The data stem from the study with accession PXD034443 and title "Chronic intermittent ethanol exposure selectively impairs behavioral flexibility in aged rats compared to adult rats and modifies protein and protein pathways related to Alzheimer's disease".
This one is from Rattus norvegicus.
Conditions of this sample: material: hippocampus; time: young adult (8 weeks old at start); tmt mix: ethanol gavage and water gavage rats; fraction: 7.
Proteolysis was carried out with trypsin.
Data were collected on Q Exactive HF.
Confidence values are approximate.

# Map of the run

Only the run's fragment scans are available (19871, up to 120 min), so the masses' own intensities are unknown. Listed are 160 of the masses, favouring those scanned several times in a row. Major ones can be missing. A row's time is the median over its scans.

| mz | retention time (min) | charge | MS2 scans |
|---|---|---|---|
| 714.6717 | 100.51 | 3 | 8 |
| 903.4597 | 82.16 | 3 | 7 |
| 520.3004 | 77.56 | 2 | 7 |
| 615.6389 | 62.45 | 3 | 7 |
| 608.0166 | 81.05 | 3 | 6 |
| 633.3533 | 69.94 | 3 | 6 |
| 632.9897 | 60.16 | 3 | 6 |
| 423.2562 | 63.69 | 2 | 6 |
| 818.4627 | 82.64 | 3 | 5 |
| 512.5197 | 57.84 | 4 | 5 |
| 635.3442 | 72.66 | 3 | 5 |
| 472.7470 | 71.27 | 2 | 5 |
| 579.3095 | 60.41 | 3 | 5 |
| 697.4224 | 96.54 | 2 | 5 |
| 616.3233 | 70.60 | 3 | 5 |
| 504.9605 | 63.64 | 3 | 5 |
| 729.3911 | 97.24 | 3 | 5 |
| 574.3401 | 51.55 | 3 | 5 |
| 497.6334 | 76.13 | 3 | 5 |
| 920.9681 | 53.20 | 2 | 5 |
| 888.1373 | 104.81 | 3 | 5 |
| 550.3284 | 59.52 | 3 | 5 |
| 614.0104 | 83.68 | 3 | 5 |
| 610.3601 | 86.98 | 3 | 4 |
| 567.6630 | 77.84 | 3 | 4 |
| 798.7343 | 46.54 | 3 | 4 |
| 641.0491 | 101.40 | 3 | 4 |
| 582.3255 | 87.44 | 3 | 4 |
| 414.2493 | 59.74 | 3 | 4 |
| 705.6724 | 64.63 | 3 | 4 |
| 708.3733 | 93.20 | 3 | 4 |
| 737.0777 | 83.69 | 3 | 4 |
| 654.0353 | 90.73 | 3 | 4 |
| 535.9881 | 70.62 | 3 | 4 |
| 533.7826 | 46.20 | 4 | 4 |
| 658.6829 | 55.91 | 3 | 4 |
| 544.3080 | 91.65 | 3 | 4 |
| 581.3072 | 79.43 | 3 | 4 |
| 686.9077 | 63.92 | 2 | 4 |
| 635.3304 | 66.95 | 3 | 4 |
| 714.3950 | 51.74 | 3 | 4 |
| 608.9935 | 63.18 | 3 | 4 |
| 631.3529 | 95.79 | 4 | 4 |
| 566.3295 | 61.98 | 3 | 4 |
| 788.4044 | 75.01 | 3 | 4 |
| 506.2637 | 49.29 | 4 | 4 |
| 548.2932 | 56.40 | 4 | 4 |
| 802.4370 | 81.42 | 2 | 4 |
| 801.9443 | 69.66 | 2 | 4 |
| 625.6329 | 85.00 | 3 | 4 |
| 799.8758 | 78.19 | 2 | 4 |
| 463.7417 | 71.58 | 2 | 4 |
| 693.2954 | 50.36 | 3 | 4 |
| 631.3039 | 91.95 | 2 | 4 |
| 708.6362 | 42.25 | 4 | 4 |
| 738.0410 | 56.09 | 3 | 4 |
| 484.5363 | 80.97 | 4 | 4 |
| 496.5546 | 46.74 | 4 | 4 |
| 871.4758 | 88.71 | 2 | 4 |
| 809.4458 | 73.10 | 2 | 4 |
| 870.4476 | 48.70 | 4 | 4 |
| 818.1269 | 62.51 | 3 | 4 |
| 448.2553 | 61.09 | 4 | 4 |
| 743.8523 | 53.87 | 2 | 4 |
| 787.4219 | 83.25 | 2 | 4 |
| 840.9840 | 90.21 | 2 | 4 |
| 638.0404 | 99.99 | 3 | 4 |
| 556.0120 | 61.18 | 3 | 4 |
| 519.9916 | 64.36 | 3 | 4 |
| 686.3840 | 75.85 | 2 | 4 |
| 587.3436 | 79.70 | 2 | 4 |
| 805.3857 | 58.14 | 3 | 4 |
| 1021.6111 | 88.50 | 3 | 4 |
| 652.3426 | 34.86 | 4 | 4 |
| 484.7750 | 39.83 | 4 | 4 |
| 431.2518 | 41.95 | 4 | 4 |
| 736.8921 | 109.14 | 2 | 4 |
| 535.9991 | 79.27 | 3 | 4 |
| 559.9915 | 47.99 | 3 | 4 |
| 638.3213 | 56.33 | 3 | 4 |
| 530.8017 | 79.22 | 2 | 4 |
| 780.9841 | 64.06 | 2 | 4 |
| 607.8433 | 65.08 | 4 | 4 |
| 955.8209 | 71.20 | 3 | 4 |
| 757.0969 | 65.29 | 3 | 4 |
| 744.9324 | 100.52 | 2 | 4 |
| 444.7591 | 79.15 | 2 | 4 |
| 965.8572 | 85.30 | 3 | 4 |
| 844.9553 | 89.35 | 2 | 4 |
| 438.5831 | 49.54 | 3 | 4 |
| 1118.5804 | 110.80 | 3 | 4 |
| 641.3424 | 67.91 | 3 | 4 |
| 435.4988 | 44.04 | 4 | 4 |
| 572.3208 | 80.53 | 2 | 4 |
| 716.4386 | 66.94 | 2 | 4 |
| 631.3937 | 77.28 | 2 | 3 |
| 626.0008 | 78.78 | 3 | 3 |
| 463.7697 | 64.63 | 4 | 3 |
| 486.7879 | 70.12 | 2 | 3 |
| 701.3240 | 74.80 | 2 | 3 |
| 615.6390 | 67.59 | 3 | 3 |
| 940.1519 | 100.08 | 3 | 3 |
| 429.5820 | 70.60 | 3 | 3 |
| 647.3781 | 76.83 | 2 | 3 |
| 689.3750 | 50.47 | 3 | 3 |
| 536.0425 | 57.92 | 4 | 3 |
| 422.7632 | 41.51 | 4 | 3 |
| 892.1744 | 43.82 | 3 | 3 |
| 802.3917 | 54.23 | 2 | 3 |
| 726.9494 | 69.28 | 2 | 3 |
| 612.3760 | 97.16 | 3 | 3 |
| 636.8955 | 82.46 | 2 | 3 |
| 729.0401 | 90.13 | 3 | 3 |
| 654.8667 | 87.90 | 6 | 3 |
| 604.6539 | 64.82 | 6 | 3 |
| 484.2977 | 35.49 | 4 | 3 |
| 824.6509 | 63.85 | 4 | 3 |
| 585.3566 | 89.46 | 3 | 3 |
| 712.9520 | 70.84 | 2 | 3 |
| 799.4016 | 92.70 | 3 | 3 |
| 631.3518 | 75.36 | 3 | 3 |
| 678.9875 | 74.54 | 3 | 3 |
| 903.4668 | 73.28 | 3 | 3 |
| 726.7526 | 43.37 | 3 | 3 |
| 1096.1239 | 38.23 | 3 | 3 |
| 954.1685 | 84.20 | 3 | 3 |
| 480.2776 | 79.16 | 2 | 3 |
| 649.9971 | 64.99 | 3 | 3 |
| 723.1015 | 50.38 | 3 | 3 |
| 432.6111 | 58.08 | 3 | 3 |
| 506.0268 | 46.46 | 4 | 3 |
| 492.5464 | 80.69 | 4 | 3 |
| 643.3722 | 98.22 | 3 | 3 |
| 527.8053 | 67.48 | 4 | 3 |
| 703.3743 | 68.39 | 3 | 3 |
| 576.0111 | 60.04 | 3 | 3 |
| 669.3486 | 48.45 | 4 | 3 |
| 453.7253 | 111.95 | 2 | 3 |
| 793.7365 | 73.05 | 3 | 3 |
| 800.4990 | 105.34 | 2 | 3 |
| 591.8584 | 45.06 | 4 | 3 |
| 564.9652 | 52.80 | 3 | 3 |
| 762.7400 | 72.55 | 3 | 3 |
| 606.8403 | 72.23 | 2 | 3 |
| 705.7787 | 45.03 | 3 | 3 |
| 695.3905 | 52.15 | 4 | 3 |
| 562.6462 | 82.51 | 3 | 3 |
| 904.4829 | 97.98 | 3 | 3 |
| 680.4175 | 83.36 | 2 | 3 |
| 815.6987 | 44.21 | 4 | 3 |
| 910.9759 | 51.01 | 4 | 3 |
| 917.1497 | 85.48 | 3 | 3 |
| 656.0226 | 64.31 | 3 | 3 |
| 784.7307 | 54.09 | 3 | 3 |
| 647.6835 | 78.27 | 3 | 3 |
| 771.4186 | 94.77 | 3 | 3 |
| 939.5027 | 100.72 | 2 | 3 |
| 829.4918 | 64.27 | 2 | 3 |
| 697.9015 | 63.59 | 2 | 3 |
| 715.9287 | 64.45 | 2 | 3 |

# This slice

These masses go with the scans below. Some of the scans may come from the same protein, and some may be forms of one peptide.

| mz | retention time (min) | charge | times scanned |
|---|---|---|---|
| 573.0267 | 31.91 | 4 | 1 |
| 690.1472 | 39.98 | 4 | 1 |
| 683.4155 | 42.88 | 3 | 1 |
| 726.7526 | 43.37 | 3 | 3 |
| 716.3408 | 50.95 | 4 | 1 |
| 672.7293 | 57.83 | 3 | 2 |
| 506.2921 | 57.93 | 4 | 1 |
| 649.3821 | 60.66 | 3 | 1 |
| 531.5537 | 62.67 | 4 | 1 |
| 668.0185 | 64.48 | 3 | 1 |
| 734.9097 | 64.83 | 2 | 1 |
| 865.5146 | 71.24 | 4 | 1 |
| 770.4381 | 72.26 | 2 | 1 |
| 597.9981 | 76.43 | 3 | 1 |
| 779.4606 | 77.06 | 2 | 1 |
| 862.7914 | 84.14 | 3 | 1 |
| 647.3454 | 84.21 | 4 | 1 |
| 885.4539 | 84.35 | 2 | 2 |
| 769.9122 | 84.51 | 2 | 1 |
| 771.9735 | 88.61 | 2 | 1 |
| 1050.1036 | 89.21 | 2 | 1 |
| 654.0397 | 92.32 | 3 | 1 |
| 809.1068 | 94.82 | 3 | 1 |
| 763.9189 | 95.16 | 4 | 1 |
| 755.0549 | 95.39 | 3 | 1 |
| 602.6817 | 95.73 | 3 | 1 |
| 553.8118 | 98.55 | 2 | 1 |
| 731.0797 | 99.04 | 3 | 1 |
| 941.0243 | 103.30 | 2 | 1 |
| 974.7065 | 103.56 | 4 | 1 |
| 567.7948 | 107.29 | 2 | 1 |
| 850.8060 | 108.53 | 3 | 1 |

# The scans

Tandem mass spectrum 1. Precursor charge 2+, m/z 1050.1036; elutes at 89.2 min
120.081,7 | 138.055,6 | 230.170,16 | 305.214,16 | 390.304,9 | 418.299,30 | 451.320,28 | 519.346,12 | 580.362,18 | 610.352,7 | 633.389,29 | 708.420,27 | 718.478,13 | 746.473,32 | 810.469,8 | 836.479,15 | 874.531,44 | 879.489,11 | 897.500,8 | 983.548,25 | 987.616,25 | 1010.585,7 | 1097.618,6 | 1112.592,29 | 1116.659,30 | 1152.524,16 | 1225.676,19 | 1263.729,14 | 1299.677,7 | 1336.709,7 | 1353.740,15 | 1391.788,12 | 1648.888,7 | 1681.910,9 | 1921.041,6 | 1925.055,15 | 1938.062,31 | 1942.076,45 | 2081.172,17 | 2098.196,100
Potential peptides:
- (+304.21)-LTNIQIEFQQEK(+304.21) - confident
Protein: Janus kinase and microtubule-interacting protein 1 (Jakmip1, Q3SWS9)
Marked peaks: Imm-F = 120.081, whole tag = 305.214, a_1 = 390.304, b_1 = 418.299, y_1 = 451.320, b_2 = 519.346, y_2 = 580.362, b_3 = 633.389, y_3 = 708.420, a_4 = 718.478, b_4 = 746.473, y_4 = 836.479, b_5 = 874.531, y_5 = 983.548, b_6 = 987.616, y_6 = 1112.592, b_7 = 1116.659, y_7 = 1225.676, b_8 = 1263.729, y_8-NH3 = 1336.709, y_8 = 1353.740, b_9 = 1391.788, b_11 = 1648.888, y_11 = 1681.910

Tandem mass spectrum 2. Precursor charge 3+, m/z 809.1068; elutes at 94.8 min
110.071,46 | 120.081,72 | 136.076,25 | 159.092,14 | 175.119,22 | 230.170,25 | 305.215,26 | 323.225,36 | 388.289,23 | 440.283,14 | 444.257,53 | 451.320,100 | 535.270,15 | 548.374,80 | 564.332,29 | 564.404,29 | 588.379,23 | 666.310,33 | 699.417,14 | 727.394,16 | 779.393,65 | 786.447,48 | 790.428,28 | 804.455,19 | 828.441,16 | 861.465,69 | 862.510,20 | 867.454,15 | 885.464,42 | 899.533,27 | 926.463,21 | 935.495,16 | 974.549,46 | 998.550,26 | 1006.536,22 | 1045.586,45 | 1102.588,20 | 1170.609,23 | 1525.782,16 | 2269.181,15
Potential peptides:
- (+304.21)-SATPEALAFVQAMTDHK(+304.21) - confident
Protein: Choline O-acetyltransferase (Chat, P32738)
Marked peaks: Imm-H = 110.071, Imm-F = 120.081, whole tag = 305.215, y_1 = 451.320, b_3 = 564.332, y_2 = 588.379, y_4-H2O = 786.447, b_5 = 790.428, y_4 = 804.455, b_6 = 861.465, y_5 = 935.495, b_7 = 974.549, y_6 = 1006.536, b_8 = 1045.586

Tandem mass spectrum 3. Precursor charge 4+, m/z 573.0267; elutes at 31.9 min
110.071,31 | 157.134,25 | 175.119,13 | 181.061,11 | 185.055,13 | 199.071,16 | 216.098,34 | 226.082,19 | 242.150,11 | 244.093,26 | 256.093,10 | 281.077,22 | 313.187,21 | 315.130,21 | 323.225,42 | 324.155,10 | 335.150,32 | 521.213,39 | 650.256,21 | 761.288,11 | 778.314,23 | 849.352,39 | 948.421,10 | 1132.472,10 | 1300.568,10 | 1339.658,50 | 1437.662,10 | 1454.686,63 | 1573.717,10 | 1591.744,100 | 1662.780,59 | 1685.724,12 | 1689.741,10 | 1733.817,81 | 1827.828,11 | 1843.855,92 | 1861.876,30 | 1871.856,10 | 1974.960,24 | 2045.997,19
Potential peptides: unknown

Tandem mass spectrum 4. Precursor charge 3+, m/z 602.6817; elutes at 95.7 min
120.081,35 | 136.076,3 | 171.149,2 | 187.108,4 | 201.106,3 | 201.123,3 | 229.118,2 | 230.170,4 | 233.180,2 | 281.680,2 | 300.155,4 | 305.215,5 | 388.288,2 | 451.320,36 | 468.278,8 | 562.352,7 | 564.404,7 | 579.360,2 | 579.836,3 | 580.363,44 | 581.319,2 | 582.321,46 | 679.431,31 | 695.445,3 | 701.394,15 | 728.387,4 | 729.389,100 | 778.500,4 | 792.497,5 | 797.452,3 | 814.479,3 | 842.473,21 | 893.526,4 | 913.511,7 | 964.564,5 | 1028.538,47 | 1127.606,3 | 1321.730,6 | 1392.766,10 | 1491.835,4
Potential peptides:
- (+304.21)-YNFIADVVEK(+304.21) - confident
Protein: Serine protease HTRA1 (Htra1, Q9QZK5)
Marked peaks: Imm-F = 120.081, Imm-Y = 136.076, int(VE-CO) = 201.123, int(VE) = 229.118, y_2-H2O^2 = 281.680, int(IAD) = 300.155, whole tag = 305.215, y_1 = 451.320, b_1 = 468.278, y_2-H2O = 562.352, y_2 = 580.363, b_2 = 582.321, y_3 = 679.431, a_3 = 701.394, b_3 = 729.389, y_4 = 778.500, a_4 = 814.479, b_4 = 842.473, y_5 = 893.526, b_5 = 913.511, y_6 = 964.564, b_6 = 1028.538, b_7 = 1127.606, y_9-NH3 = 1321.730

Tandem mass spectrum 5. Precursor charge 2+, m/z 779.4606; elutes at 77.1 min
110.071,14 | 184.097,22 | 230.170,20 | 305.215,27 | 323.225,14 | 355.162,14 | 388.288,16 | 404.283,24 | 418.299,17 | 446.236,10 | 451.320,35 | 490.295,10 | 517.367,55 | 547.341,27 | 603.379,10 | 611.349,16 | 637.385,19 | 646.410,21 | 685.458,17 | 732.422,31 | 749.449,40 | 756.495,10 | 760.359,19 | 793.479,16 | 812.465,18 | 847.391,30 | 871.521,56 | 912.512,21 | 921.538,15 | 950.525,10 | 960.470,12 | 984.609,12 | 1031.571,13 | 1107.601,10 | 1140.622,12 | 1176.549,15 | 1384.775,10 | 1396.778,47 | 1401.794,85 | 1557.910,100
Potential peptides:
- (+304.21)-LEVFQGEK(+304.21) - confident
Protein: cGMP-dependent protein kinase 2 (Prkg2, Q64595)
Marked peaks: whole tag = 305.215, b_1 = 418.299, y_1 = 451.320, b_2 = 547.341, y_3 = 637.385, b_3 = 646.410, b_4 = 793.479, y_5 = 912.512, b_5 = 921.538, b_7 = 1107.601, y_7 = 1140.622, precursor = 1557.910

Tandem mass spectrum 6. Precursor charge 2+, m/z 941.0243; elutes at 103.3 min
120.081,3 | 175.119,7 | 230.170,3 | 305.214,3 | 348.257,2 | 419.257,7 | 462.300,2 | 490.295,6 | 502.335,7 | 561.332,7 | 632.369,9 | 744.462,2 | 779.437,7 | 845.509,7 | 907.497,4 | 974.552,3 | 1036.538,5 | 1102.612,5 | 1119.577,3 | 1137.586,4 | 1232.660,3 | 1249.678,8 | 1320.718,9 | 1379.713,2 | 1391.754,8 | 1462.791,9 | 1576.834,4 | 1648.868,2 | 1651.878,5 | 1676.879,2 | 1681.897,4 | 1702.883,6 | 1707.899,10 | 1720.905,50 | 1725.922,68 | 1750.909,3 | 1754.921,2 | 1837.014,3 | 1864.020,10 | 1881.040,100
Potential peptides:
- (+304.21)-NAAAFQETLETLIR - confident
Protein: Glypican 5 (Gpc5, A0ABK0LRH5)
Marked peaks: Imm-F = 120.081, y_1 = 175.119, whole tag = 305.214, b_1 = 419.257, a_2 = 462.300, b_2 = 490.295, y_4 = 502.335, b_3 = 561.332, b_4 = 632.369, y_6 = 744.462, b_5 = 779.437, y_7 = 845.509, b_6 = 907.497, y_8 = 974.552, b_7 = 1036.538, y_9 = 1102.612, b_8-H2O = 1119.577, b_8 = 1137.586, b_9-H2O = 1232.660, y_10 = 1249.678, y_11 = 1320.718, b_10 = 1379.713, y_12 = 1391.754, y_13 = 1462.791, precursor = 1881.040

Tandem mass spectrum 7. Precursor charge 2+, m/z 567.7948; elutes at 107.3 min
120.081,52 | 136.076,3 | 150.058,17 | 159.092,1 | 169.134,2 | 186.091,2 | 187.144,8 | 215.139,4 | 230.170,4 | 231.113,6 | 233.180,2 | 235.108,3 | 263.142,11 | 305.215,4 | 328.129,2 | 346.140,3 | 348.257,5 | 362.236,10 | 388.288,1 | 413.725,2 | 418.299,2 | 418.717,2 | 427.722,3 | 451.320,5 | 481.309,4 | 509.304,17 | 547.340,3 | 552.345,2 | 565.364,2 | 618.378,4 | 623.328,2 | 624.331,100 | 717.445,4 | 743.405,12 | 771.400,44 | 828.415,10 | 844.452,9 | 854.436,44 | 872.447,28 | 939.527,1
Potential peptides:
- (+304.21)-GFDFTLM - confident
Protein: Septin-4 (Septin4, A0A096MJN4) (or a close relative)
Marked peaks: Imm-F = 120.081, y_1 = 150.058, int(TL-CO) = 187.144, int(TL) = 215.139, y_2 = 263.142, whole tag = 305.215, b_1 = 362.236, a_2 = 481.309, b_2 = 509.304, b_3 = 624.331, a_4 = 743.405, b_4 = 771.400, a_5 = 844.452, b_5-H2O = 854.436, b_5 = 872.447

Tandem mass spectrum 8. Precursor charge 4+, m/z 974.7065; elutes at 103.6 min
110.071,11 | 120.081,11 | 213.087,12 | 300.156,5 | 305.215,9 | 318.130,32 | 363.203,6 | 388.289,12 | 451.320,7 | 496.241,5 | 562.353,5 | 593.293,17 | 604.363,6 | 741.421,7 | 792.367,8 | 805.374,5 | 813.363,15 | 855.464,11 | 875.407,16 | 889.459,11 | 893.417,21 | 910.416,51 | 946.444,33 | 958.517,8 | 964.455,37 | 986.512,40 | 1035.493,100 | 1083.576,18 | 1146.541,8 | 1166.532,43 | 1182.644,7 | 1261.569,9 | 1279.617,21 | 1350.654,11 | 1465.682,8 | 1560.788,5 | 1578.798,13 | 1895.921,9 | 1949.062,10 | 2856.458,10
Potential peptides:
- (+304.21)-EQDDTAAMLADFIDC(+57.02)PPDDEK(+304.21)PPPATEPDS - fairly confident
Protein: Proline-, glutamic acid- and leucine-rich protein 1 (Pelp1, Q56B11)
Marked peaks: Imm-F = 120.081, int(PD) = 213.087, int(LAD) = 300.156, whole tag = 305.215, y_3 = 318.130, int(PPPA) = 363.203, int(PPATE) = 496.241, int(EK(+304.21)) = 562.353, int(PPPATE) = 593.293, b_4 = 792.367, y_8 = 813.363, b_5-H2O = 875.407, int(PDDEK(+304.21)) = 889.459, b_5 = 893.417, y_9 = 910.416, b_6-H2O = 946.444, b_6 = 964.455, int(PPDDEK(+304.21)) = 986.512, b_7 = 1035.493, b_8 = 1166.532, b_9 = 1279.617, b_10 = 1350.654, b_11 = 1465.682, y_15 = 1895.921

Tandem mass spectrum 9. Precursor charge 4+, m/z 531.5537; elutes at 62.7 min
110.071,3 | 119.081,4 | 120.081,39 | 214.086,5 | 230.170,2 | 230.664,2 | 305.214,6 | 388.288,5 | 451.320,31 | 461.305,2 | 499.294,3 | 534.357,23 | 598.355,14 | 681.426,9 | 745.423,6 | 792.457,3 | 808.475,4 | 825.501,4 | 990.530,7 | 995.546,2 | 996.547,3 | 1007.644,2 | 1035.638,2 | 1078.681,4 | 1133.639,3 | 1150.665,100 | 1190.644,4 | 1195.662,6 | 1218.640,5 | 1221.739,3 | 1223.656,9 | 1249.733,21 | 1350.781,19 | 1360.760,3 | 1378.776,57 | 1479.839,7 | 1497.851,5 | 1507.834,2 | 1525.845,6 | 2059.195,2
Potential peptides:
- (+304.21)-GHGLRPLDVEFM(+15.99)K(+304.21) - confident
Protein: Septin-4 (Septin4, A0A096MJN4)
Marked peaks: Imm-H = 110.071, Imm-F = 120.081, whole tag = 305.214, y_1 = 451.320, b_2 = 499.294, y_2-CH4SO = 534.357, y_2 = 598.355, y_3-CH4SO = 681.426, y_3 = 745.423, b_5-NH3 = 808.475, b_5 = 825.501, a_7 = 1007.644, b_7 = 1035.638, b_8-NH3 = 1133.639, b_8 = 1150.665, a_9 = 1221.739, b_9 = 1249.733, a_10 = 1350.781, b_10-H2O = 1360.760, b_10 = 1378.776, a_11 = 1497.851, b_11-H2O = 1507.834, b_11 = 1525.845

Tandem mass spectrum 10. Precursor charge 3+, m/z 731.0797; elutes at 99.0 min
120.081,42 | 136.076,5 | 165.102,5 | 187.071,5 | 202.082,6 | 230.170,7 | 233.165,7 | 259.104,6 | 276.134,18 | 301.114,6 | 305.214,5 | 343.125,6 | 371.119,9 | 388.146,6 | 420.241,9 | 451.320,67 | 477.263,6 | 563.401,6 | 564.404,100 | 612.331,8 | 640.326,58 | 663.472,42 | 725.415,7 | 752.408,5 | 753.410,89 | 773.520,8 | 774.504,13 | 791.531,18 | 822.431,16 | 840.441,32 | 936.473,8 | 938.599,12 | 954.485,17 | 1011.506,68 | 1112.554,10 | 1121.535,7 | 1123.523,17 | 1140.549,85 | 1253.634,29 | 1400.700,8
Potential peptides:
- (+304.21)-DGYISNGELFQVLK(+304.21) - confident
Protein: Calcineurin subunit B type 1 (Ppp3r1, P63100)
Marked peaks: Imm-F = 120.081, Imm-Y = 136.076, int(GE) = 187.071, int(SN) = 202.082, int(SNG) = 259.104, int(FQ) = 276.134, int(NGE) = 301.114, whole tag = 305.214, int(SNGE) = 388.146, b_1 = 420.241, y_1 = 451.320, b_2 = 477.263, y_2 = 564.404, a_3 = 612.331, b_3 = 640.326, y_3 = 663.472, a_4 = 725.415, b_4 = 753.410, y_4-H2O = 773.520, y_4-NH3 = 774.504, y_4 = 791.531, b_5-H2O = 822.431, b_5 = 840.441, b_6-H2O = 936.473, y_5 = 938.599, b_6 = 954.485, b_7 = 1011.506, a_8 = 1112.554, b_8-NH3 = 1123.523, b_8 = 1140.549, b_9 = 1253.634, b_10 = 1400.700

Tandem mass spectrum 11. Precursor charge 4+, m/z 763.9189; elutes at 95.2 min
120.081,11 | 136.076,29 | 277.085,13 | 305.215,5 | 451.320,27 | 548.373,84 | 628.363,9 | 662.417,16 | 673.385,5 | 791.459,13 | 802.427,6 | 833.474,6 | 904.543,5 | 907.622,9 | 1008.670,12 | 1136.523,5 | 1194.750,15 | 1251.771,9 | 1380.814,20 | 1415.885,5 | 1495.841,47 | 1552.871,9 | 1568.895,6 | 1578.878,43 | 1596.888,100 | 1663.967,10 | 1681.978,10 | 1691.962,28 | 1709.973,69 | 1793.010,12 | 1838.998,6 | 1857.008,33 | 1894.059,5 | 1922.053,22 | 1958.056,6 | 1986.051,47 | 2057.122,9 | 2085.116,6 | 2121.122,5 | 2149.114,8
Potential peptides:
- (+304.21)-K(+304.21)GITWGEDTLM(+15.99)EYLENPK(+304.21) - confident
Protein: Cytochrome c, somatic (Cycs, P62898)
Marked peaks: Imm-Y = 136.076, int(M(+15.99)E) = 277.085, whole tag = 305.215, y_1 = 451.320, y_2 = 548.373, y_3 = 662.417, y_4 = 791.459, y_5 = 904.543, b_3 = 907.622, b_4 = 1008.670, b_5 = 1194.750, b_6 = 1251.771, b_7 = 1380.814, b_8 = 1495.841, a_9 = 1568.895, b_9-H2O = 1578.878, b_9 = 1596.888, a_10 = 1681.978, b_10-H2O = 1691.962, b_10 = 1709.973, b_11-CH4SO = 1793.010, b_11-H2O = 1838.998, b_11 = 1857.008, b_12-CH4SO = 1922.053, a_12 = 1958.056, b_12 = 1986.051, b_13-CH4SO = 2085.116, a_13 = 2121.122, b_13 = 2149.114

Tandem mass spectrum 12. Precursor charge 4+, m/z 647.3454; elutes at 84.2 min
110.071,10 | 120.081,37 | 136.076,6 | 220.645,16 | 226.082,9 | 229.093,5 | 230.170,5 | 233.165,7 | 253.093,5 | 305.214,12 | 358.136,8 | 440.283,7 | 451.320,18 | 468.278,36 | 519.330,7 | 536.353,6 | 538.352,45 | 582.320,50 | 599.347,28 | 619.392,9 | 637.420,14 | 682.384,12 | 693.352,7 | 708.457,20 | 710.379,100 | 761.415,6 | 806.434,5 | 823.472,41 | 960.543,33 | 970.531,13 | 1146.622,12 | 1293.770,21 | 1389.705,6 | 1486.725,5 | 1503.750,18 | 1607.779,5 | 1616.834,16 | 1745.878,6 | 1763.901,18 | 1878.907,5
Potential peptides:
- (+304.21)-YNQLFINNEWHDAVSK(+304.21) - confident
Protein: Aldehyde dehydrogenase X, mitochondrial (Aldh1b1, Q66HF8)
Marked peaks: Imm-H = 110.071, Imm-F = 120.081, Imm-Y = 136.076, int(NN) = 229.093, int(HD) = 253.093, whole tag = 305.214, int(NNE) = 358.136, a_1 = 440.283, y_1 = 451.320, b_1 = 468.278, y_2 = 538.352, b_2 = 582.320, y_3 = 637.420, a_3 = 682.384, b_3-NH3 = 693.352, y_4 = 708.457, b_3 = 710.379, b_4-NH3 = 806.434, y_6 = 960.543, b_5 = 970.531, y_7 = 1146.622, y_9 = 1389.705, y_10-NH3 = 1486.725, y_10 = 1503.750, y_11 = 1616.834, b_11-H2O = 1745.878, b_12 = 1878.907

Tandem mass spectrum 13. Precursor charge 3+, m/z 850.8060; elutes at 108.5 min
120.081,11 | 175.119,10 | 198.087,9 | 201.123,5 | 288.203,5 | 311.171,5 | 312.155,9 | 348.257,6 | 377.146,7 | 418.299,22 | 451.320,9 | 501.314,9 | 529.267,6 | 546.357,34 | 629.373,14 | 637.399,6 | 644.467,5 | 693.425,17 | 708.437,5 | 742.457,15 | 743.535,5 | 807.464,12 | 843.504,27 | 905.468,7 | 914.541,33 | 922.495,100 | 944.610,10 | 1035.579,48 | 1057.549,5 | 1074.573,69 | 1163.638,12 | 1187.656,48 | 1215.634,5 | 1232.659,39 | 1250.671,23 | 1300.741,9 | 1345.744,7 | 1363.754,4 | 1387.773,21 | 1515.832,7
Potential peptides:
- (+304.21)-IQFNDLQSLLC(+57.02)ATLQNVLR - confident
Protein: a variant or close relative of Importin subunit beta-1 (Kpnb1, P52296)
Marked peaks: Imm-F = 120.081, y_1 = 175.119, int(SL) = 201.123, y_2 = 288.203, int(FND) = 377.146, b_1 = 418.299, y_4 = 501.314, b_2 = 546.357, y_5 = 629.373, b_3 = 693.425, y_6 = 742.457, b_4 = 807.464, y_7 = 843.504, b_5-NH3 = 905.468, y_8 = 914.541, b_5 = 922.495, b_6 = 1035.579, y_9-NH3 = 1057.549, y_9 = 1074.573, b_7 = 1163.638, y_10 = 1187.656, b_8-H2O = 1232.659, b_8 = 1250.671, y_11 = 1300.741, b_9-H2O = 1345.744, b_9 = 1363.754, y_12 = 1387.773, y_13 = 1515.832
Likely also present: (+304.21)-LLIVSNPVDILTYVAWK(+304.21) (3+), giving y_1 = 451.320, y_2 = 637.399, b_3 = 644.467, y_3 = 708.437, b_4 = 743.535, b_6 = 944.610

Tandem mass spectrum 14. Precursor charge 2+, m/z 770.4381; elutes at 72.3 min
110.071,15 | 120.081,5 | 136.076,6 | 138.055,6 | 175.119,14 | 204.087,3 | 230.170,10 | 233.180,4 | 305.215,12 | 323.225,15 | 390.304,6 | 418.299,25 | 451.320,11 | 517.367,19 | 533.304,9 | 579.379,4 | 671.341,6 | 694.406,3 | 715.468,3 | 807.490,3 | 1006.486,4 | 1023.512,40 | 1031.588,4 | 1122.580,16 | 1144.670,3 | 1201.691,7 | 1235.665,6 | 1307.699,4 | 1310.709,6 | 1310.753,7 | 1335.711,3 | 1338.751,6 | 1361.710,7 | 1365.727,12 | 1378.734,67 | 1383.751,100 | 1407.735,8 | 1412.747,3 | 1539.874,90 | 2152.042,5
Potential peptides:
- (+304.21)-LVPTYESASIR - confident
Protein: Choline O-acetyltransferase (Chat, P32738)
Marked peaks: Imm-Y = 136.076, y_1 = 175.119, whole tag = 305.215, a_1 = 390.304, b_1 = 418.299, b_2 = 517.367, y_5 = 533.304, b_4 = 715.468, y_9-NH3 = 1006.486, y_9 = 1023.512, y_10 = 1122.580, precursor = 1539.874

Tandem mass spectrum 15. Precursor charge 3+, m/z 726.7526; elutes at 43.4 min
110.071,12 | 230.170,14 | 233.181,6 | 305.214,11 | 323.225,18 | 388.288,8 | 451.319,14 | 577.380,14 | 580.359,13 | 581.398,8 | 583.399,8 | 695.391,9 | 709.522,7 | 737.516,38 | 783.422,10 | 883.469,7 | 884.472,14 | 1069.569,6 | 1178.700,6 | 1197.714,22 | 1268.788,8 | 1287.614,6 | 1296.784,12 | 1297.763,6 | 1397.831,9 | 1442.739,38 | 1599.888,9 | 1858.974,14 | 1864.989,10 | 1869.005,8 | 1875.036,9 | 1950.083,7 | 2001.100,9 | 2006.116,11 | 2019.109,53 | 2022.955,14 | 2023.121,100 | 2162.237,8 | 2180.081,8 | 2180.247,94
Potential peptides:
- (+304.21)-K(+304.21)PSTSSVTSDEK(+304.21) - fairly confident
Protein: GRB2-associated-binding protein 2 (Gab2, Q9EQH1)
Marked peaks: whole tag = 305.214, y_1 = 451.319, y_2 = 580.359, y_3 = 695.391, a_1 = 709.522, b_1 = 737.516, y_5 = 883.469, y_7 = 1069.569, b_6-H2O = 1178.700

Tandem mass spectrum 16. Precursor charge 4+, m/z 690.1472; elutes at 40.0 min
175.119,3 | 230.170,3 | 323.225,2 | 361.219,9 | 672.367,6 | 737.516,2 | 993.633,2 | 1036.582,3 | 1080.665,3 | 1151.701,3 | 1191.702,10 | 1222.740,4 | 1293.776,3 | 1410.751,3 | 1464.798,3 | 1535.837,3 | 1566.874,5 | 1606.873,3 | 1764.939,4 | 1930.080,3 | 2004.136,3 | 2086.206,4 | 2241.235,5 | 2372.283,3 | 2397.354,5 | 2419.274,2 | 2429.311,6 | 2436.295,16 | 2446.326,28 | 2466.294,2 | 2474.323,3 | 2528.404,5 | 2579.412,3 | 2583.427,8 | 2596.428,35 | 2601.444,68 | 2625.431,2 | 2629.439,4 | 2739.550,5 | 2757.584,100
Potential peptides:
- (+304.21)-K(+304.21)QQSAAASADSK(+304.21)PVDVSR - confident
Protein: Aminoacyl tRNA synthetase complex-interacting multifunctional protein 1 (Aimp1, Q4G079)
Marked peaks: y_1 = 175.119, y_3 = 361.219, y_6 = 672.367, b_1 = 737.516, b_3 = 993.633, b_4 = 1080.665, b_5 = 1151.701, y_8 = 1191.702, b_6 = 1222.740, b_7 = 1293.776, y_11 = 1464.798, y_12 = 1535.837, b_10 = 1566.874, y_13 = 1606.873, y_15 = 1764.939, b_12 = 2086.206, b_15 = 2397.354

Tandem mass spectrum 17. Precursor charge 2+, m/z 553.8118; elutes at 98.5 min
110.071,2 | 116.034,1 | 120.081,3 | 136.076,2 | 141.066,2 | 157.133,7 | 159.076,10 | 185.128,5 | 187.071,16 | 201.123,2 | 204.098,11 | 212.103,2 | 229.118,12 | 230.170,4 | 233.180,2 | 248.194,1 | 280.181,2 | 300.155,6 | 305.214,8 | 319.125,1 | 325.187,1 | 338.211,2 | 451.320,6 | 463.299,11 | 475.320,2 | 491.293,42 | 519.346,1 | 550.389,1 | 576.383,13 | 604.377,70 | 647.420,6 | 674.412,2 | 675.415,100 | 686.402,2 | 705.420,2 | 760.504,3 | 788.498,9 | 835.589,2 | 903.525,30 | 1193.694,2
Potential peptides:
- (+304.21)-WLAIDAN - fairly confident
Protein: Importin subunit beta-1 (Kpnb1, P52296)
Marked peaks: y_1-NH3 = 116.034, int(LA-CO) = 157.133, int(LA) = 185.128, y_2-NH3 = 187.071, int(ID-CO) = 201.123, y_2 = 204.098, int(ID) = 229.118, int(AID) = 300.155, whole tag = 305.214, y_3 = 319.125, a_1 = 463.299, b_1 = 491.293, a_2 = 576.383, b_2 = 604.377, a_3 = 647.420, b_3 = 675.415, a_4 = 760.504, b_4 = 788.498, b_5 = 903.525

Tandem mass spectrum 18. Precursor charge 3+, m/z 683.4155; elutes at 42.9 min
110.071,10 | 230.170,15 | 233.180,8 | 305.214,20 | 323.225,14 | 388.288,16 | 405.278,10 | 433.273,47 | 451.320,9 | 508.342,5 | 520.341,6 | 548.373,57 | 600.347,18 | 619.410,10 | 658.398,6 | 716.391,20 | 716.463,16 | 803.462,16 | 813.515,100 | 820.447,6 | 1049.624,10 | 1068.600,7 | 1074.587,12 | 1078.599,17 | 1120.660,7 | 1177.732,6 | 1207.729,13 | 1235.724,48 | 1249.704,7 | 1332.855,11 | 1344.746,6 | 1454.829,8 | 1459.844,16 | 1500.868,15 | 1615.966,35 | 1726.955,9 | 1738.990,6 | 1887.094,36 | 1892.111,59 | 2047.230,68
Potential peptides:
- (+304.21)-QPADSK(+304.21)PPAPK(+304.21) - confident
Protein: Choline O-acetyltransferase (Chat, P32738)
Marked peaks: whole tag = 305.214, a_1 = 405.278, b_1 = 433.273, y_1 = 451.320, int(SK(+304.21)) = 520.341, y_2 = 548.373, y_3 = 619.410, b_4 = 716.391, y_4 = 716.463, int(PADSK(+304.21)) = 803.462, y_5 = 813.515, a_6 = 1207.729, b_6 = 1235.724, y_7 = 1332.855, b_9 = 1500.868, y_10 = 1615.966

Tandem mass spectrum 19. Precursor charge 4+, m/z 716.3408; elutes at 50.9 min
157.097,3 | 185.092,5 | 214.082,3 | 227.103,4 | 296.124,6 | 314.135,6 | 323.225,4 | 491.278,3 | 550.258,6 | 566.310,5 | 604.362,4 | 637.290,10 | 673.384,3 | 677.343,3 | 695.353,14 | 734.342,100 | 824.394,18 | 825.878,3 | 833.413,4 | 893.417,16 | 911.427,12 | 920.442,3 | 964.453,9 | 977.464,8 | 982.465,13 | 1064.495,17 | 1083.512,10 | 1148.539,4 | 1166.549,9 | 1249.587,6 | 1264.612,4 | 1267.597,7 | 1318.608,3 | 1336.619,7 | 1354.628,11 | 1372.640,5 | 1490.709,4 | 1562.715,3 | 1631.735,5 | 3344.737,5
Potential peptides:
- (+304.21)-SSSEESATTTSPESISGSVPSSGSSGR - confident
Protein: UV excision repair protein RAD23 (Rad23a, A6IY71)
Marked peaks: int(SP-CO) = 157.097, int(SP) = 185.092, int(PE) = 227.103, int(SPE-H2O) = 296.124, int(SPE) = 314.135, y_6 = 550.258, b_3 = 566.310, y_7 = 637.290, b_4-H2O = 677.343, b_4 = 695.353, y_8 = 734.342, b_5 = 824.394, y_9 = 833.413, b_6-H2O = 893.417, b_6 = 911.427, y_10 = 920.442, b_7-H2O = 964.453, y_11 = 977.464, b_7 = 982.465, y_12 = 1064.495, b_8 = 1083.512, b_9-H2O = 1166.549, y_14 = 1264.612, b_10-H2O = 1267.597, b_11-H2O = 1354.628, b_11 = 1372.640, y_16 = 1490.709

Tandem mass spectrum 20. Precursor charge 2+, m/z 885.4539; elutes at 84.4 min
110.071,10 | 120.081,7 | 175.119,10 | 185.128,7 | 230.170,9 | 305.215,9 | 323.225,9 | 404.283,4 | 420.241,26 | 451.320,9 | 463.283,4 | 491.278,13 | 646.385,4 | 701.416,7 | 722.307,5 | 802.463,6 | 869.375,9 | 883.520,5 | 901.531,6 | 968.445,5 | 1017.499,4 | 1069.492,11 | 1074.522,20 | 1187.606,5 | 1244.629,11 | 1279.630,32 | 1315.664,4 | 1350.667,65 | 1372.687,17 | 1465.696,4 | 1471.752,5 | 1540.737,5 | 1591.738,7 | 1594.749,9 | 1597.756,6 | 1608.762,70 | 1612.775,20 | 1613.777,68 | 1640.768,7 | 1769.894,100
Potential peptides:
- (+304.21)-DAPITVFGC(+57.02)MQAR - confident
Protein: Ubiquitin associated and SH3 domain containing, B (Ubash3b, A0A8I5YC04)
Marked peaks: Imm-F = 120.081, y_1 = 175.119, whole tag = 305.215, b_1 = 420.241, a_2 = 463.283, b_2 = 491.278, b_4 = 701.416, y_6 = 722.307, b_5 = 802.463, y_7 = 869.375, b_6-H2O = 883.520, b_6 = 901.531, y_8 = 968.445, y_9 = 1069.492, y_11 = 1279.630, y_12 = 1350.667, precursor = 1769.894

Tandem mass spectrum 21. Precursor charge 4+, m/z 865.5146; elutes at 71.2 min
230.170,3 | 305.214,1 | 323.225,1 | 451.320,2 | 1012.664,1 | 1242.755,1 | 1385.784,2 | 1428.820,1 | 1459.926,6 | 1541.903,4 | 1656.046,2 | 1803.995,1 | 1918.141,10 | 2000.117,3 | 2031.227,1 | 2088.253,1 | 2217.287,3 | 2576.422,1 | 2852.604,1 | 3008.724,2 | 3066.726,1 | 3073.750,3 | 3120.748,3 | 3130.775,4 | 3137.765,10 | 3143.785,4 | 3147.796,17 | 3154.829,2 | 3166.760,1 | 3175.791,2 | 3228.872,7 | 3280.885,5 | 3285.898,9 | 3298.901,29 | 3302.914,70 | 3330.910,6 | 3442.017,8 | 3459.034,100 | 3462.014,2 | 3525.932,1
Potential peptides:
- (+304.21)-QRPEVIK(+304.21)PVFDLGETEEK(+304.21)K(+304.21) - fairly confident
Protein: a variant or close relative of MAP kinase-activating death domain protein (Madd, O08873)
Marked peaks: whole tag = 305.214, y_1 = 451.320, y_3 = 1012.664, y_5 = 1242.755, y_7 = 1428.820, b_7 = 1459.926, y_8 = 1541.903, b_9 = 1656.046, y_10 = 1803.995, b_11 = 1918.141, y_12 = 2000.117, b_12 = 2031.227, b_13 = 2088.253, b_14 = 2217.287, b_17 = 2576.422, b_18 = 3008.724, precursor = 3459.034

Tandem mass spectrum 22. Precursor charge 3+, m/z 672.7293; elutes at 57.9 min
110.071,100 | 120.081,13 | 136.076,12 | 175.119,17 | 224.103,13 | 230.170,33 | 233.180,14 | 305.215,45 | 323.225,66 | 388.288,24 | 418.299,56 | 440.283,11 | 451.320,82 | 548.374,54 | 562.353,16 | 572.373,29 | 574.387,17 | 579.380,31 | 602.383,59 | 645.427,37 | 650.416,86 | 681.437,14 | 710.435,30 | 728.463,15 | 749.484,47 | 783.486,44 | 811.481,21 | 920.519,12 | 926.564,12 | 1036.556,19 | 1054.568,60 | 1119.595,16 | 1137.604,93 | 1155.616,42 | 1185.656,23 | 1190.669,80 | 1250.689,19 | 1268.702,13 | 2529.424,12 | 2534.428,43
Potential peptides:
- (+304.21)-LPGHTQDTLVAQK(+304.21) - confident
Protein: Choline O-acetyltransferase (Chat, P32738)
Marked peaks: Imm-H = 110.071, whole tag = 305.215, b_1 = 418.299, y_1 = 451.320, y_2-NH3 = 562.353, b_3 = 572.373, y_2 = 579.380, y_3 = 650.416, y_4 = 749.484, b_6-H2O = 920.519

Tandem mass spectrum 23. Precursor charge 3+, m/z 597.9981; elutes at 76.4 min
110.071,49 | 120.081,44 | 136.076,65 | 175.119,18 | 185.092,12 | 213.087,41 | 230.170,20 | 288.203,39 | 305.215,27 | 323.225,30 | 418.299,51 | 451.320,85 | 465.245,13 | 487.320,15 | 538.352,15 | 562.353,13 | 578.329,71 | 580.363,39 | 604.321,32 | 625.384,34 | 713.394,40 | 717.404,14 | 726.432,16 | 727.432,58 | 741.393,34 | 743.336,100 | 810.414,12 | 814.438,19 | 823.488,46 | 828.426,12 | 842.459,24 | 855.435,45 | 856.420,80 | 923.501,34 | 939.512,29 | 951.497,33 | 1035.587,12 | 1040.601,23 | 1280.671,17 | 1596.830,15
Potential peptides:
- (+304.21)-C(+57.02)YDLIPTSSK(+304.21) - confident
Protein: 5'-AMP-activated protein kinase subunit gamma-1 (Prkag1, P80385)
Marked peaks: Imm-Y = 136.076, whole tag = 305.215, y_1 = 451.320, b_1 = 465.245, y_2 = 538.352, y_3 = 625.384, y_4 = 726.432, b_3 = 743.336, y_5 = 823.488, a_4 = 828.426, b_4 = 856.420, b_5-H2O = 951.497

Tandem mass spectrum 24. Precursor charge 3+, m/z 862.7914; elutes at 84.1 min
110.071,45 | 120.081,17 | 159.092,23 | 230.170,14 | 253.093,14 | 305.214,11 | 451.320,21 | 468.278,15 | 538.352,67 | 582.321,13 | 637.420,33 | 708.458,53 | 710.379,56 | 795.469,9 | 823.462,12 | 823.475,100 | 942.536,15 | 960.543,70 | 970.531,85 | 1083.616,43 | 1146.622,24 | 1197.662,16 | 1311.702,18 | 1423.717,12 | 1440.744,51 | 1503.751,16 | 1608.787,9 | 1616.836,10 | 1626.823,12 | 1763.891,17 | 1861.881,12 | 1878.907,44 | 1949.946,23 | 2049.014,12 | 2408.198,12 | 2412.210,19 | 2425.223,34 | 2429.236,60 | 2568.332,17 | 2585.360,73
Same neutral mass as scan 12, at another charge and at about the same time. Recurring here: that scan's y_1, y_2, y_3, y_4, y_6, y_7, y_10 and y_11.
Potential peptides:
- (+304.21)-YNQLFINNEWHDAVSK(+304.21) - confident
Protein: Aldehyde dehydrogenase X, mitochondrial (Aldh1b1, Q66HF8)
Marked peaks: Imm-H = 110.071, Imm-F = 120.081, Imm-W = 159.092, int(HD) = 253.093, whole tag = 305.214, y_1 = 451.320, b_1 = 468.278, y_2 = 538.352, b_2 = 582.321, y_3 = 637.420, y_4 = 708.458, b_3 = 710.379, a_4 = 795.469, b_4 = 823.462, y_6-H2O = 942.536, y_6 = 960.543, b_5 = 970.531, b_6 = 1083.616, y_7 = 1146.622, b_7 = 1197.662, b_8 = 1311.702, b_9-NH3 = 1423.717, b_9 = 1440.744, y_10 = 1503.751, y_11 = 1616.836, b_10 = 1626.823, b_11 = 1763.891, b_12-NH3 = 1861.881, b_12 = 1878.907, b_13 = 1949.946, b_14 = 2049.014

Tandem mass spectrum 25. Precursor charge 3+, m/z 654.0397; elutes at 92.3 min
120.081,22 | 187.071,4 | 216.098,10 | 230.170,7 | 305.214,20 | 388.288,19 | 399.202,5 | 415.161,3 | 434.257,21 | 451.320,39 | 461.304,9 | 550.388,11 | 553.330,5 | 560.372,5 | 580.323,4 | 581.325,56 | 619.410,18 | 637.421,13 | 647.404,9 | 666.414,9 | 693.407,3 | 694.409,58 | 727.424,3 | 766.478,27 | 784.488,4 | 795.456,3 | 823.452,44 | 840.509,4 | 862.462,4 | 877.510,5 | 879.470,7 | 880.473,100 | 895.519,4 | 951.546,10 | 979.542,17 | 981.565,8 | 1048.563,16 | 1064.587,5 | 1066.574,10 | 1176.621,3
Potential peptides:
- (+304.21)-EFIEGVSQFS(-18.01)VK(+304.21) - tentative
- (+304.21)-EFIEGVS(-18.01)QFSVK(+304.21) - doubtful
The doubt is over which residue is modified.
Protein: Calcineurin subunit B type 1 (Ppp3r1, P63100), if the peptide is right
Marked peaks (best match): Imm-F = 120.081, int(EG) = 187.071, int(SQ) = 216.098, whole tag = 305.214, b_1 = 434.257, y_1 = 451.320, y_2 = 550.388, a_2 = 553.330, b_2 = 581.325, y_3 = 619.410, a_3 = 666.414, b_3 = 694.409, y_4 = 766.478, a_4 = 795.456, b_4 = 823.452, b_5-H2O = 862.462, y_5-NH3 = 877.510, b_5 = 880.473, a_6 = 951.546, b_6 = 979.542, y_6 = 981.565, b_7-H2O = 1048.563, b_7 = 1066.574, b_8-H2O = 1176.621

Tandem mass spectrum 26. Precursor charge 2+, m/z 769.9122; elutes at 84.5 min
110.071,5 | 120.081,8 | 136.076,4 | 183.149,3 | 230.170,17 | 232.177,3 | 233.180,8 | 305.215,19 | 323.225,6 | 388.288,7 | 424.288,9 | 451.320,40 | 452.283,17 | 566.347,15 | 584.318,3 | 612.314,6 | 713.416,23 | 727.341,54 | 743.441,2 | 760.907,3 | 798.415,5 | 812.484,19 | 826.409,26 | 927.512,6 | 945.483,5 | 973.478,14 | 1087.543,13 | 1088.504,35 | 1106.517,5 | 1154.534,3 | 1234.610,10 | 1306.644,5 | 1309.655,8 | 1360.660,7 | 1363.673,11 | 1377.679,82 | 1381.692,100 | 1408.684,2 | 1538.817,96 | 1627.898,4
Potential peptides:
- (+304.21)-FC(+57.02)DVFDK(+304.21) - confident
Protein: Vacuolar protein sorting-associated protein 11 homolog (Vps11, D3ZTB4)
Marked peaks: Imm-F = 120.081, whole tag = 305.215, a_1 = 424.288, y_1 = 451.320, b_1 = 452.283, y_2 = 566.347, a_2 = 584.318, b_2 = 612.314, y_3 = 713.416, b_3 = 727.341, precursor-H2O^2 = 760.907, a_4 = 798.415, y_4 = 812.484, b_4 = 826.409, y_5 = 927.512, a_5 = 945.483, b_5 = 973.478, y_6 = 1087.543, b_6 = 1088.504, precursor = 1538.817

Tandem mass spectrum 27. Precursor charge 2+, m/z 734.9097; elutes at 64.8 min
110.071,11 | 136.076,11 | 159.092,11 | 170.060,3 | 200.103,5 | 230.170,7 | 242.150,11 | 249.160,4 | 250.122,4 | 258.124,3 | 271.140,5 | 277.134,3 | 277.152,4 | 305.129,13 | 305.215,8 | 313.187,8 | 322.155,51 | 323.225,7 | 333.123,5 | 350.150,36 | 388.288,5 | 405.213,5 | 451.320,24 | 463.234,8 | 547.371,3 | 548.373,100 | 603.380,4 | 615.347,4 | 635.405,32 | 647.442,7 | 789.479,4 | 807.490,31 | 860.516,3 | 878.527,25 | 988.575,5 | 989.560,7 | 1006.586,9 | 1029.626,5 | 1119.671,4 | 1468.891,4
Potential peptides:
- WYIQAATSPK(+304.21) - confident
Protein: Voltage-dependent calcium channel subunit alpha-2/delta-3 (Cacna2d3, Q8CFG5)
Marked peaks: Imm-Y = 136.076, Imm-W = 159.092, int(QA) = 200.103, int(IQ) = 242.150, int(YI-CO) = 249.160, int(QAA) = 271.140, int(YI) = 277.152, whole tag = 305.215, int(IQA) = 313.187, a_2 = 322.155, b_2 = 350.150, int(YIQ) = 405.213, y_1 = 451.320, b_3 = 463.234, y_2 = 548.373, y_3 = 635.405, y_5-H2O = 789.479, y_5 = 807.490, y_6-H2O = 860.516, y_6 = 878.527, y_7-H2O = 988.575, y_7-NH3 = 989.560, y_7 = 1006.586, y_8 = 1119.671

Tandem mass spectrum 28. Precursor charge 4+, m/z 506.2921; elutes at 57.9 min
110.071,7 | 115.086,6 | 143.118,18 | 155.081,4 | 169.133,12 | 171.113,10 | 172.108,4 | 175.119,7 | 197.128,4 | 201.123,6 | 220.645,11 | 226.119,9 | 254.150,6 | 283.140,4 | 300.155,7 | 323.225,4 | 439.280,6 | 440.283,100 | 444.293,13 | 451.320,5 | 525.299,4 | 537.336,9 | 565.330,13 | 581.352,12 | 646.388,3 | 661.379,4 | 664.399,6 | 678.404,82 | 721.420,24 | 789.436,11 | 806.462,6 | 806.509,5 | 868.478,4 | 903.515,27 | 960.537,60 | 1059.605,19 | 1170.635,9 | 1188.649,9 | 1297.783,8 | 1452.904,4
Potential peptides:
- (+304.21)-YPVGIEVGPQPHGVLR - confident
Protein: Aspartoacylase (Aspa, Q9R1T5)
Marked peaks: Imm-H = 110.071, int(GI-CO) = 143.118, int(GP) = 155.081, int(PV-CO) = 169.133, int(GI) = 171.113, y_1 = 175.119, int(PV) = 197.128, int(PQ) = 226.119, int(PVG) = 254.150, int(GPQ) = 283.140, int(GIE) = 300.155, a_1 = 440.283, y_4 = 444.293, a_2 = 537.336, b_2 = 565.330, y_5 = 581.352, b_3-H2O = 646.388, y_6-NH3 = 661.379, b_3 = 664.399, y_6 = 678.404, b_4 = 721.420, y_7-NH3 = 789.436, y_7 = 806.462, y_8 = 903.515, y_9 = 960.537, y_10 = 1059.605, y_11-H2O = 1170.635, y_11 = 1188.649

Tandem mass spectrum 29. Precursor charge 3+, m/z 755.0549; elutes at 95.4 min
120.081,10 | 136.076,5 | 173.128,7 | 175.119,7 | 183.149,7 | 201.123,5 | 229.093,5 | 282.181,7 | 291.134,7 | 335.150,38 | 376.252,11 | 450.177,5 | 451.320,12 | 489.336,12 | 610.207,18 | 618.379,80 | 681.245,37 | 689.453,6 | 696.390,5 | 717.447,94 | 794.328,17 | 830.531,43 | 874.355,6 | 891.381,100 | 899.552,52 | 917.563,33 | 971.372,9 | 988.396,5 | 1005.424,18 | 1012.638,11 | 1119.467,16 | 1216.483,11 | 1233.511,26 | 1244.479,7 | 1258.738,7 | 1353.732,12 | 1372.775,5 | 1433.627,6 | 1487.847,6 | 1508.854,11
Potential peptides:
- (+304.21)-ALEVLSINNNPLAC(+57.02)DC(+57.02)R - confident
Protein: Leucine rich repeat and Ig domain containing 2 (Lingo2, M0R752)
Marked peaks: int(LS-CO) = 173.128, y_1 = 175.119, int(LS) = 201.123, int(NN) = 229.093, int(PLA) = 282.181, y_2 = 335.150, b_1 = 376.252, y_3 = 450.177, b_2 = 489.336, y_4 = 610.207, b_3 = 618.379, y_5 = 681.245, a_4 = 689.453, b_4 = 717.447, y_6 = 794.328, b_5 = 830.531, y_7-NH3 = 874.355, y_7 = 891.381, b_6-H2O = 899.552, b_6 = 917.563, y_8-NH3 = 988.396, y_8 = 1005.424, b_7-H2O = 1012.638, y_9 = 1119.467, y_10-NH3 = 1216.483, y_10 = 1233.511, b_9 = 1258.738, b_10 = 1372.775, y_12 = 1433.627

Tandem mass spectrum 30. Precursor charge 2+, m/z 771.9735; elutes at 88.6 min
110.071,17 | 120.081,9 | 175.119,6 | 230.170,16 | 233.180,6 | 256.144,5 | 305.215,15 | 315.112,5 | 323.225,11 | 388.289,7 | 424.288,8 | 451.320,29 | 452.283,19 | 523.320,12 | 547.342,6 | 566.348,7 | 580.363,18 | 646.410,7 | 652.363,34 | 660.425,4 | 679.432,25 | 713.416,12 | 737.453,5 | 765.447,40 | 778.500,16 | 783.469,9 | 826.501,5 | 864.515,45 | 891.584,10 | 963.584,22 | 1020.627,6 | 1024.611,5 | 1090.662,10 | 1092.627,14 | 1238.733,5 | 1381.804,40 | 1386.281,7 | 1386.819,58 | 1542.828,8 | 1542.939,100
Potential peptides:
- (+304.21)-FAELVVEK(+304.21) - confident
Protein: Protocadherin-19 (Pcdh19, A0A0G2K8I5)
Marked peaks: Imm-F = 120.081, whole tag = 305.215, a_1 = 424.288, y_1 = 451.320, b_1 = 452.283, b_2 = 523.320, y_2 = 580.363, b_3 = 652.363, y_3 = 679.432, a_4 = 737.453, b_4 = 765.447, y_4 = 778.500, b_5 = 864.515, y_5 = 891.584, b_6 = 963.584, y_6 = 1020.627, b_7 = 1092.627, precursor = 1542.939

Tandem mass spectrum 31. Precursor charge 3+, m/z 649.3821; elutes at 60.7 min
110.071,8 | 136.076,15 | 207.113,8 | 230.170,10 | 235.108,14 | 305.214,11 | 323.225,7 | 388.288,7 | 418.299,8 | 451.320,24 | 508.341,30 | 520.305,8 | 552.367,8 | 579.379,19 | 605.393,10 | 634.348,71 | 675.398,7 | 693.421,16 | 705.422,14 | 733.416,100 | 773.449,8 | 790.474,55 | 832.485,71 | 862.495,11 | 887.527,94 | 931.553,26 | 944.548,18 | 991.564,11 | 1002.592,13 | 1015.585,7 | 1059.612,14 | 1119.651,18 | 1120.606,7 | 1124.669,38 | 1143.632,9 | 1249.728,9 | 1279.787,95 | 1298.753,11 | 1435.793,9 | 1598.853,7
Potential peptides:
- (+304.21)-SGANVVVAGPPNAGK(+304.21) - confident
Protein: 5-taurinomethyluridine-[tRNA] synthase subunit GTPB3, mitochondrial (Gtpbp3, Q5PQQ1)
Marked peaks: whole tag = 305.214, y_1 = 451.320, y_2 = 508.341, b_3 = 520.305, y_3 = 579.379, b_4 = 634.348, y_4 = 693.421, a_5 = 705.422, b_5 = 733.416, y_5-NH3 = 773.449, y_5 = 790.474, b_6 = 832.485, y_6 = 887.527, b_7 = 931.553, y_7 = 944.548, b_8 = 1002.592, y_8 = 1015.585, b_9 = 1059.612

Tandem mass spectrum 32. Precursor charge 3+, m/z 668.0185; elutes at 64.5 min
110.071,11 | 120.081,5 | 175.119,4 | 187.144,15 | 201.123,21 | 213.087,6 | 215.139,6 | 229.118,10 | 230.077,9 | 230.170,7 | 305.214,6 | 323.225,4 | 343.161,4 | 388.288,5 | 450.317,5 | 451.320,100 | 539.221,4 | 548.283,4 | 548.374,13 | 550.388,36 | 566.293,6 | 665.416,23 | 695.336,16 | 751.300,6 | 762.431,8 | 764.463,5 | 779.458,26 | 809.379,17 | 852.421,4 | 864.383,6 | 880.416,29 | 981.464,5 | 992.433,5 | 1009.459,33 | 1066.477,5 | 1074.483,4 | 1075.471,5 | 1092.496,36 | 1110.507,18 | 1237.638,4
Potential peptides:
- DLLSHENAETLNDVK(+304.21) - confident
Protein: Calcium uniporter protein (Mcu, A6K3V1)
Marked peaks: Imm-H = 110.071, int(TL-CO) = 187.144, a_2 = 201.123, int(TL) = 215.139, b_2 = 229.118, int(ND) = 230.077, whole tag = 305.214, int(LND) = 343.161, y_1 = 451.320, b_5-H2O = 548.283, y_2 = 550.388, b_5 = 566.293, y_3 = 665.416, b_6 = 695.336, y_4-NH3 = 762.431, y_4 = 779.458, b_7 = 809.379, a_8 = 852.421, b_8 = 880.416, a_9 = 981.464, b_9-NH3 = 992.433, b_9 = 1009.459, b_10-H2O = 1092.496, b_10 = 1110.507

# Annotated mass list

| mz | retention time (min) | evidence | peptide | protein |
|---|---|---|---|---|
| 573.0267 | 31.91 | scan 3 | unknown | - |
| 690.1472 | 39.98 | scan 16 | (+304.21)-K(+304.21)QQSAAASADSK(+304.21)PVDVSR | Aimp1 |
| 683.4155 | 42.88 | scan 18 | (+304.21)-QPADSK(+304.21)PPAPK(+304.21) | Chat |
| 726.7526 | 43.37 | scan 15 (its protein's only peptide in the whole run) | (+304.21)-K(+304.21)PSTSSVTSDEK(+304.21) | Gab2 (rests on one peptide) |
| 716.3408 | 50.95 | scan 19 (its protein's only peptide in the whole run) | (+304.21)-SSSEESATTTSPESISGSVPSSGSSGR | Rad23a (rests on one peptide) |
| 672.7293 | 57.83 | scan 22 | (+304.21)-LPGHTQDTLVAQK(+304.21) | Chat |
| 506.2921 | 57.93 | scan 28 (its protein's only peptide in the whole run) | (+304.21)-YPVGIEVGPQPHGVLR | Aspa (rests on one peptide) |
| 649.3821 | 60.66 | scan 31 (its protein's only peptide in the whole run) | (+304.21)-SGANVVVAGPPNAGK(+304.21) | Gtpbp3 (rests on one peptide) |
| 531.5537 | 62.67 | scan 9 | (+304.21)-GHGLRPLDVEFM(+15.99)K(+304.21) | Septin4 |
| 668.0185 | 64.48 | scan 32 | DLLSHENAETLNDVK(+304.21) | Mcu |
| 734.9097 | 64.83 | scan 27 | WYIQAATSPK(+304.21) | Cacna2d3 |
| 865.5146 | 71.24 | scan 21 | (+304.21)-QRPEVIK(+304.21)PVFDLGETEEK(+304.21)K(+304.21) | a variant or close relative of Madd |
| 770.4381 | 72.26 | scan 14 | (+304.21)-LVPTYESASIR | Chat |
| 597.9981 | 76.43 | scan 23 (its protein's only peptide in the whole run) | (+304.21)-C(+57.02)YDLIPTSSK(+304.21) | Prkag1 (rests on one peptide) |
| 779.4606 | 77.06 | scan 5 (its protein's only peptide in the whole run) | (+304.21)-LEVFQGEK(+304.21) | Prkg2 (rests on one peptide) |
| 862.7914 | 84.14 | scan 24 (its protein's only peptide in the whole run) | (+304.21)-YNQLFINNEWHDAVSK(+304.21) | Aldh1b1 (rests on one peptide) |
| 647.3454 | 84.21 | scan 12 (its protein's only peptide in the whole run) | (+304.21)-YNQLFINNEWHDAVSK(+304.21) | Aldh1b1 (rests on one peptide) |
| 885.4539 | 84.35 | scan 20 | (+304.21)-DAPITVFGC(+57.02)MQAR | Ubash3b |
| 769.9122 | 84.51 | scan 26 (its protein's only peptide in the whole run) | (+304.21)-FC(+57.02)DVFDK(+304.21) | Vps11 (rests on one peptide) |
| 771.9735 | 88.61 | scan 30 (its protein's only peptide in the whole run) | (+304.21)-FAELVVEK(+304.21) | Pcdh19 (rests on one peptide) |
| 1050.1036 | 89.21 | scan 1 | (+304.21)-LTNIQIEFQQEK(+304.21) | Jakmip1 |
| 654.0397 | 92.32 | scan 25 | (+304.21)-EFIEGVSQFS(-18.01)VK(+304.21) (uncertain) | Ppp3r1, if the peptide is right |
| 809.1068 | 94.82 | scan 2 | (+304.21)-SATPEALAFVQAMTDHK(+304.21) | Chat |
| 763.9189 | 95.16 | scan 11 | (+304.21)-K(+304.21)GITWGEDTLM(+15.99)EYLENPK(+304.21) | Cycs |
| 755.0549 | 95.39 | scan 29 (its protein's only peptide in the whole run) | (+304.21)-ALEVLSINNNPLAC(+57.02)DC(+57.02)R | Lingo2 (rests on one peptide) |
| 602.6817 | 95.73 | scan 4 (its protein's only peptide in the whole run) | (+304.21)-YNFIADVVEK(+304.21) | Htra1 (rests on one peptide) |
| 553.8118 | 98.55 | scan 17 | (+304.21)-WLAIDAN | Kpnb1 |
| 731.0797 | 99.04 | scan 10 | (+304.21)-DGYISNGELFQVLK(+304.21) | Ppp3r1 |
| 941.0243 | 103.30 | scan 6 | (+304.21)-NAAAFQETLETLIR | Gpc5 |
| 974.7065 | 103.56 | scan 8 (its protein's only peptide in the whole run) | (+304.21)-EQDDTAAMLADFIDC(+57.02)PPDDEK(+304.21)PPPATEPDS | Pelp1 (rests on one peptide) |
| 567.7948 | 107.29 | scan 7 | (+304.21)-GFDFTLM | Septin4 (or a close relative) |
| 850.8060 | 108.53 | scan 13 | (+304.21)-IQFNDLQSLLC(+57.02)ATLQNVLR | a variant or close relative of Kpnb1 |

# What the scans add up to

- Scans 2, 14, 18 and 22: 4 peptides of Choline O-acetyltransferase (Chat, P32738). These scans cover residues 174-186, 442-452, 464-480 and 618-628 of its 640 residues.
- Scans 7 and 9: 2 peptides of Septin-4 (Septin4, A0A096MJN4). These scans cover residues 123-129 and 245-257 of its 459 residues. 1 of the peptides could also come from a close relative.
- Scans 13 and 17: 2 peptides of Importin subunit beta-1 (Kpnb1, P52296) or of its close relatives.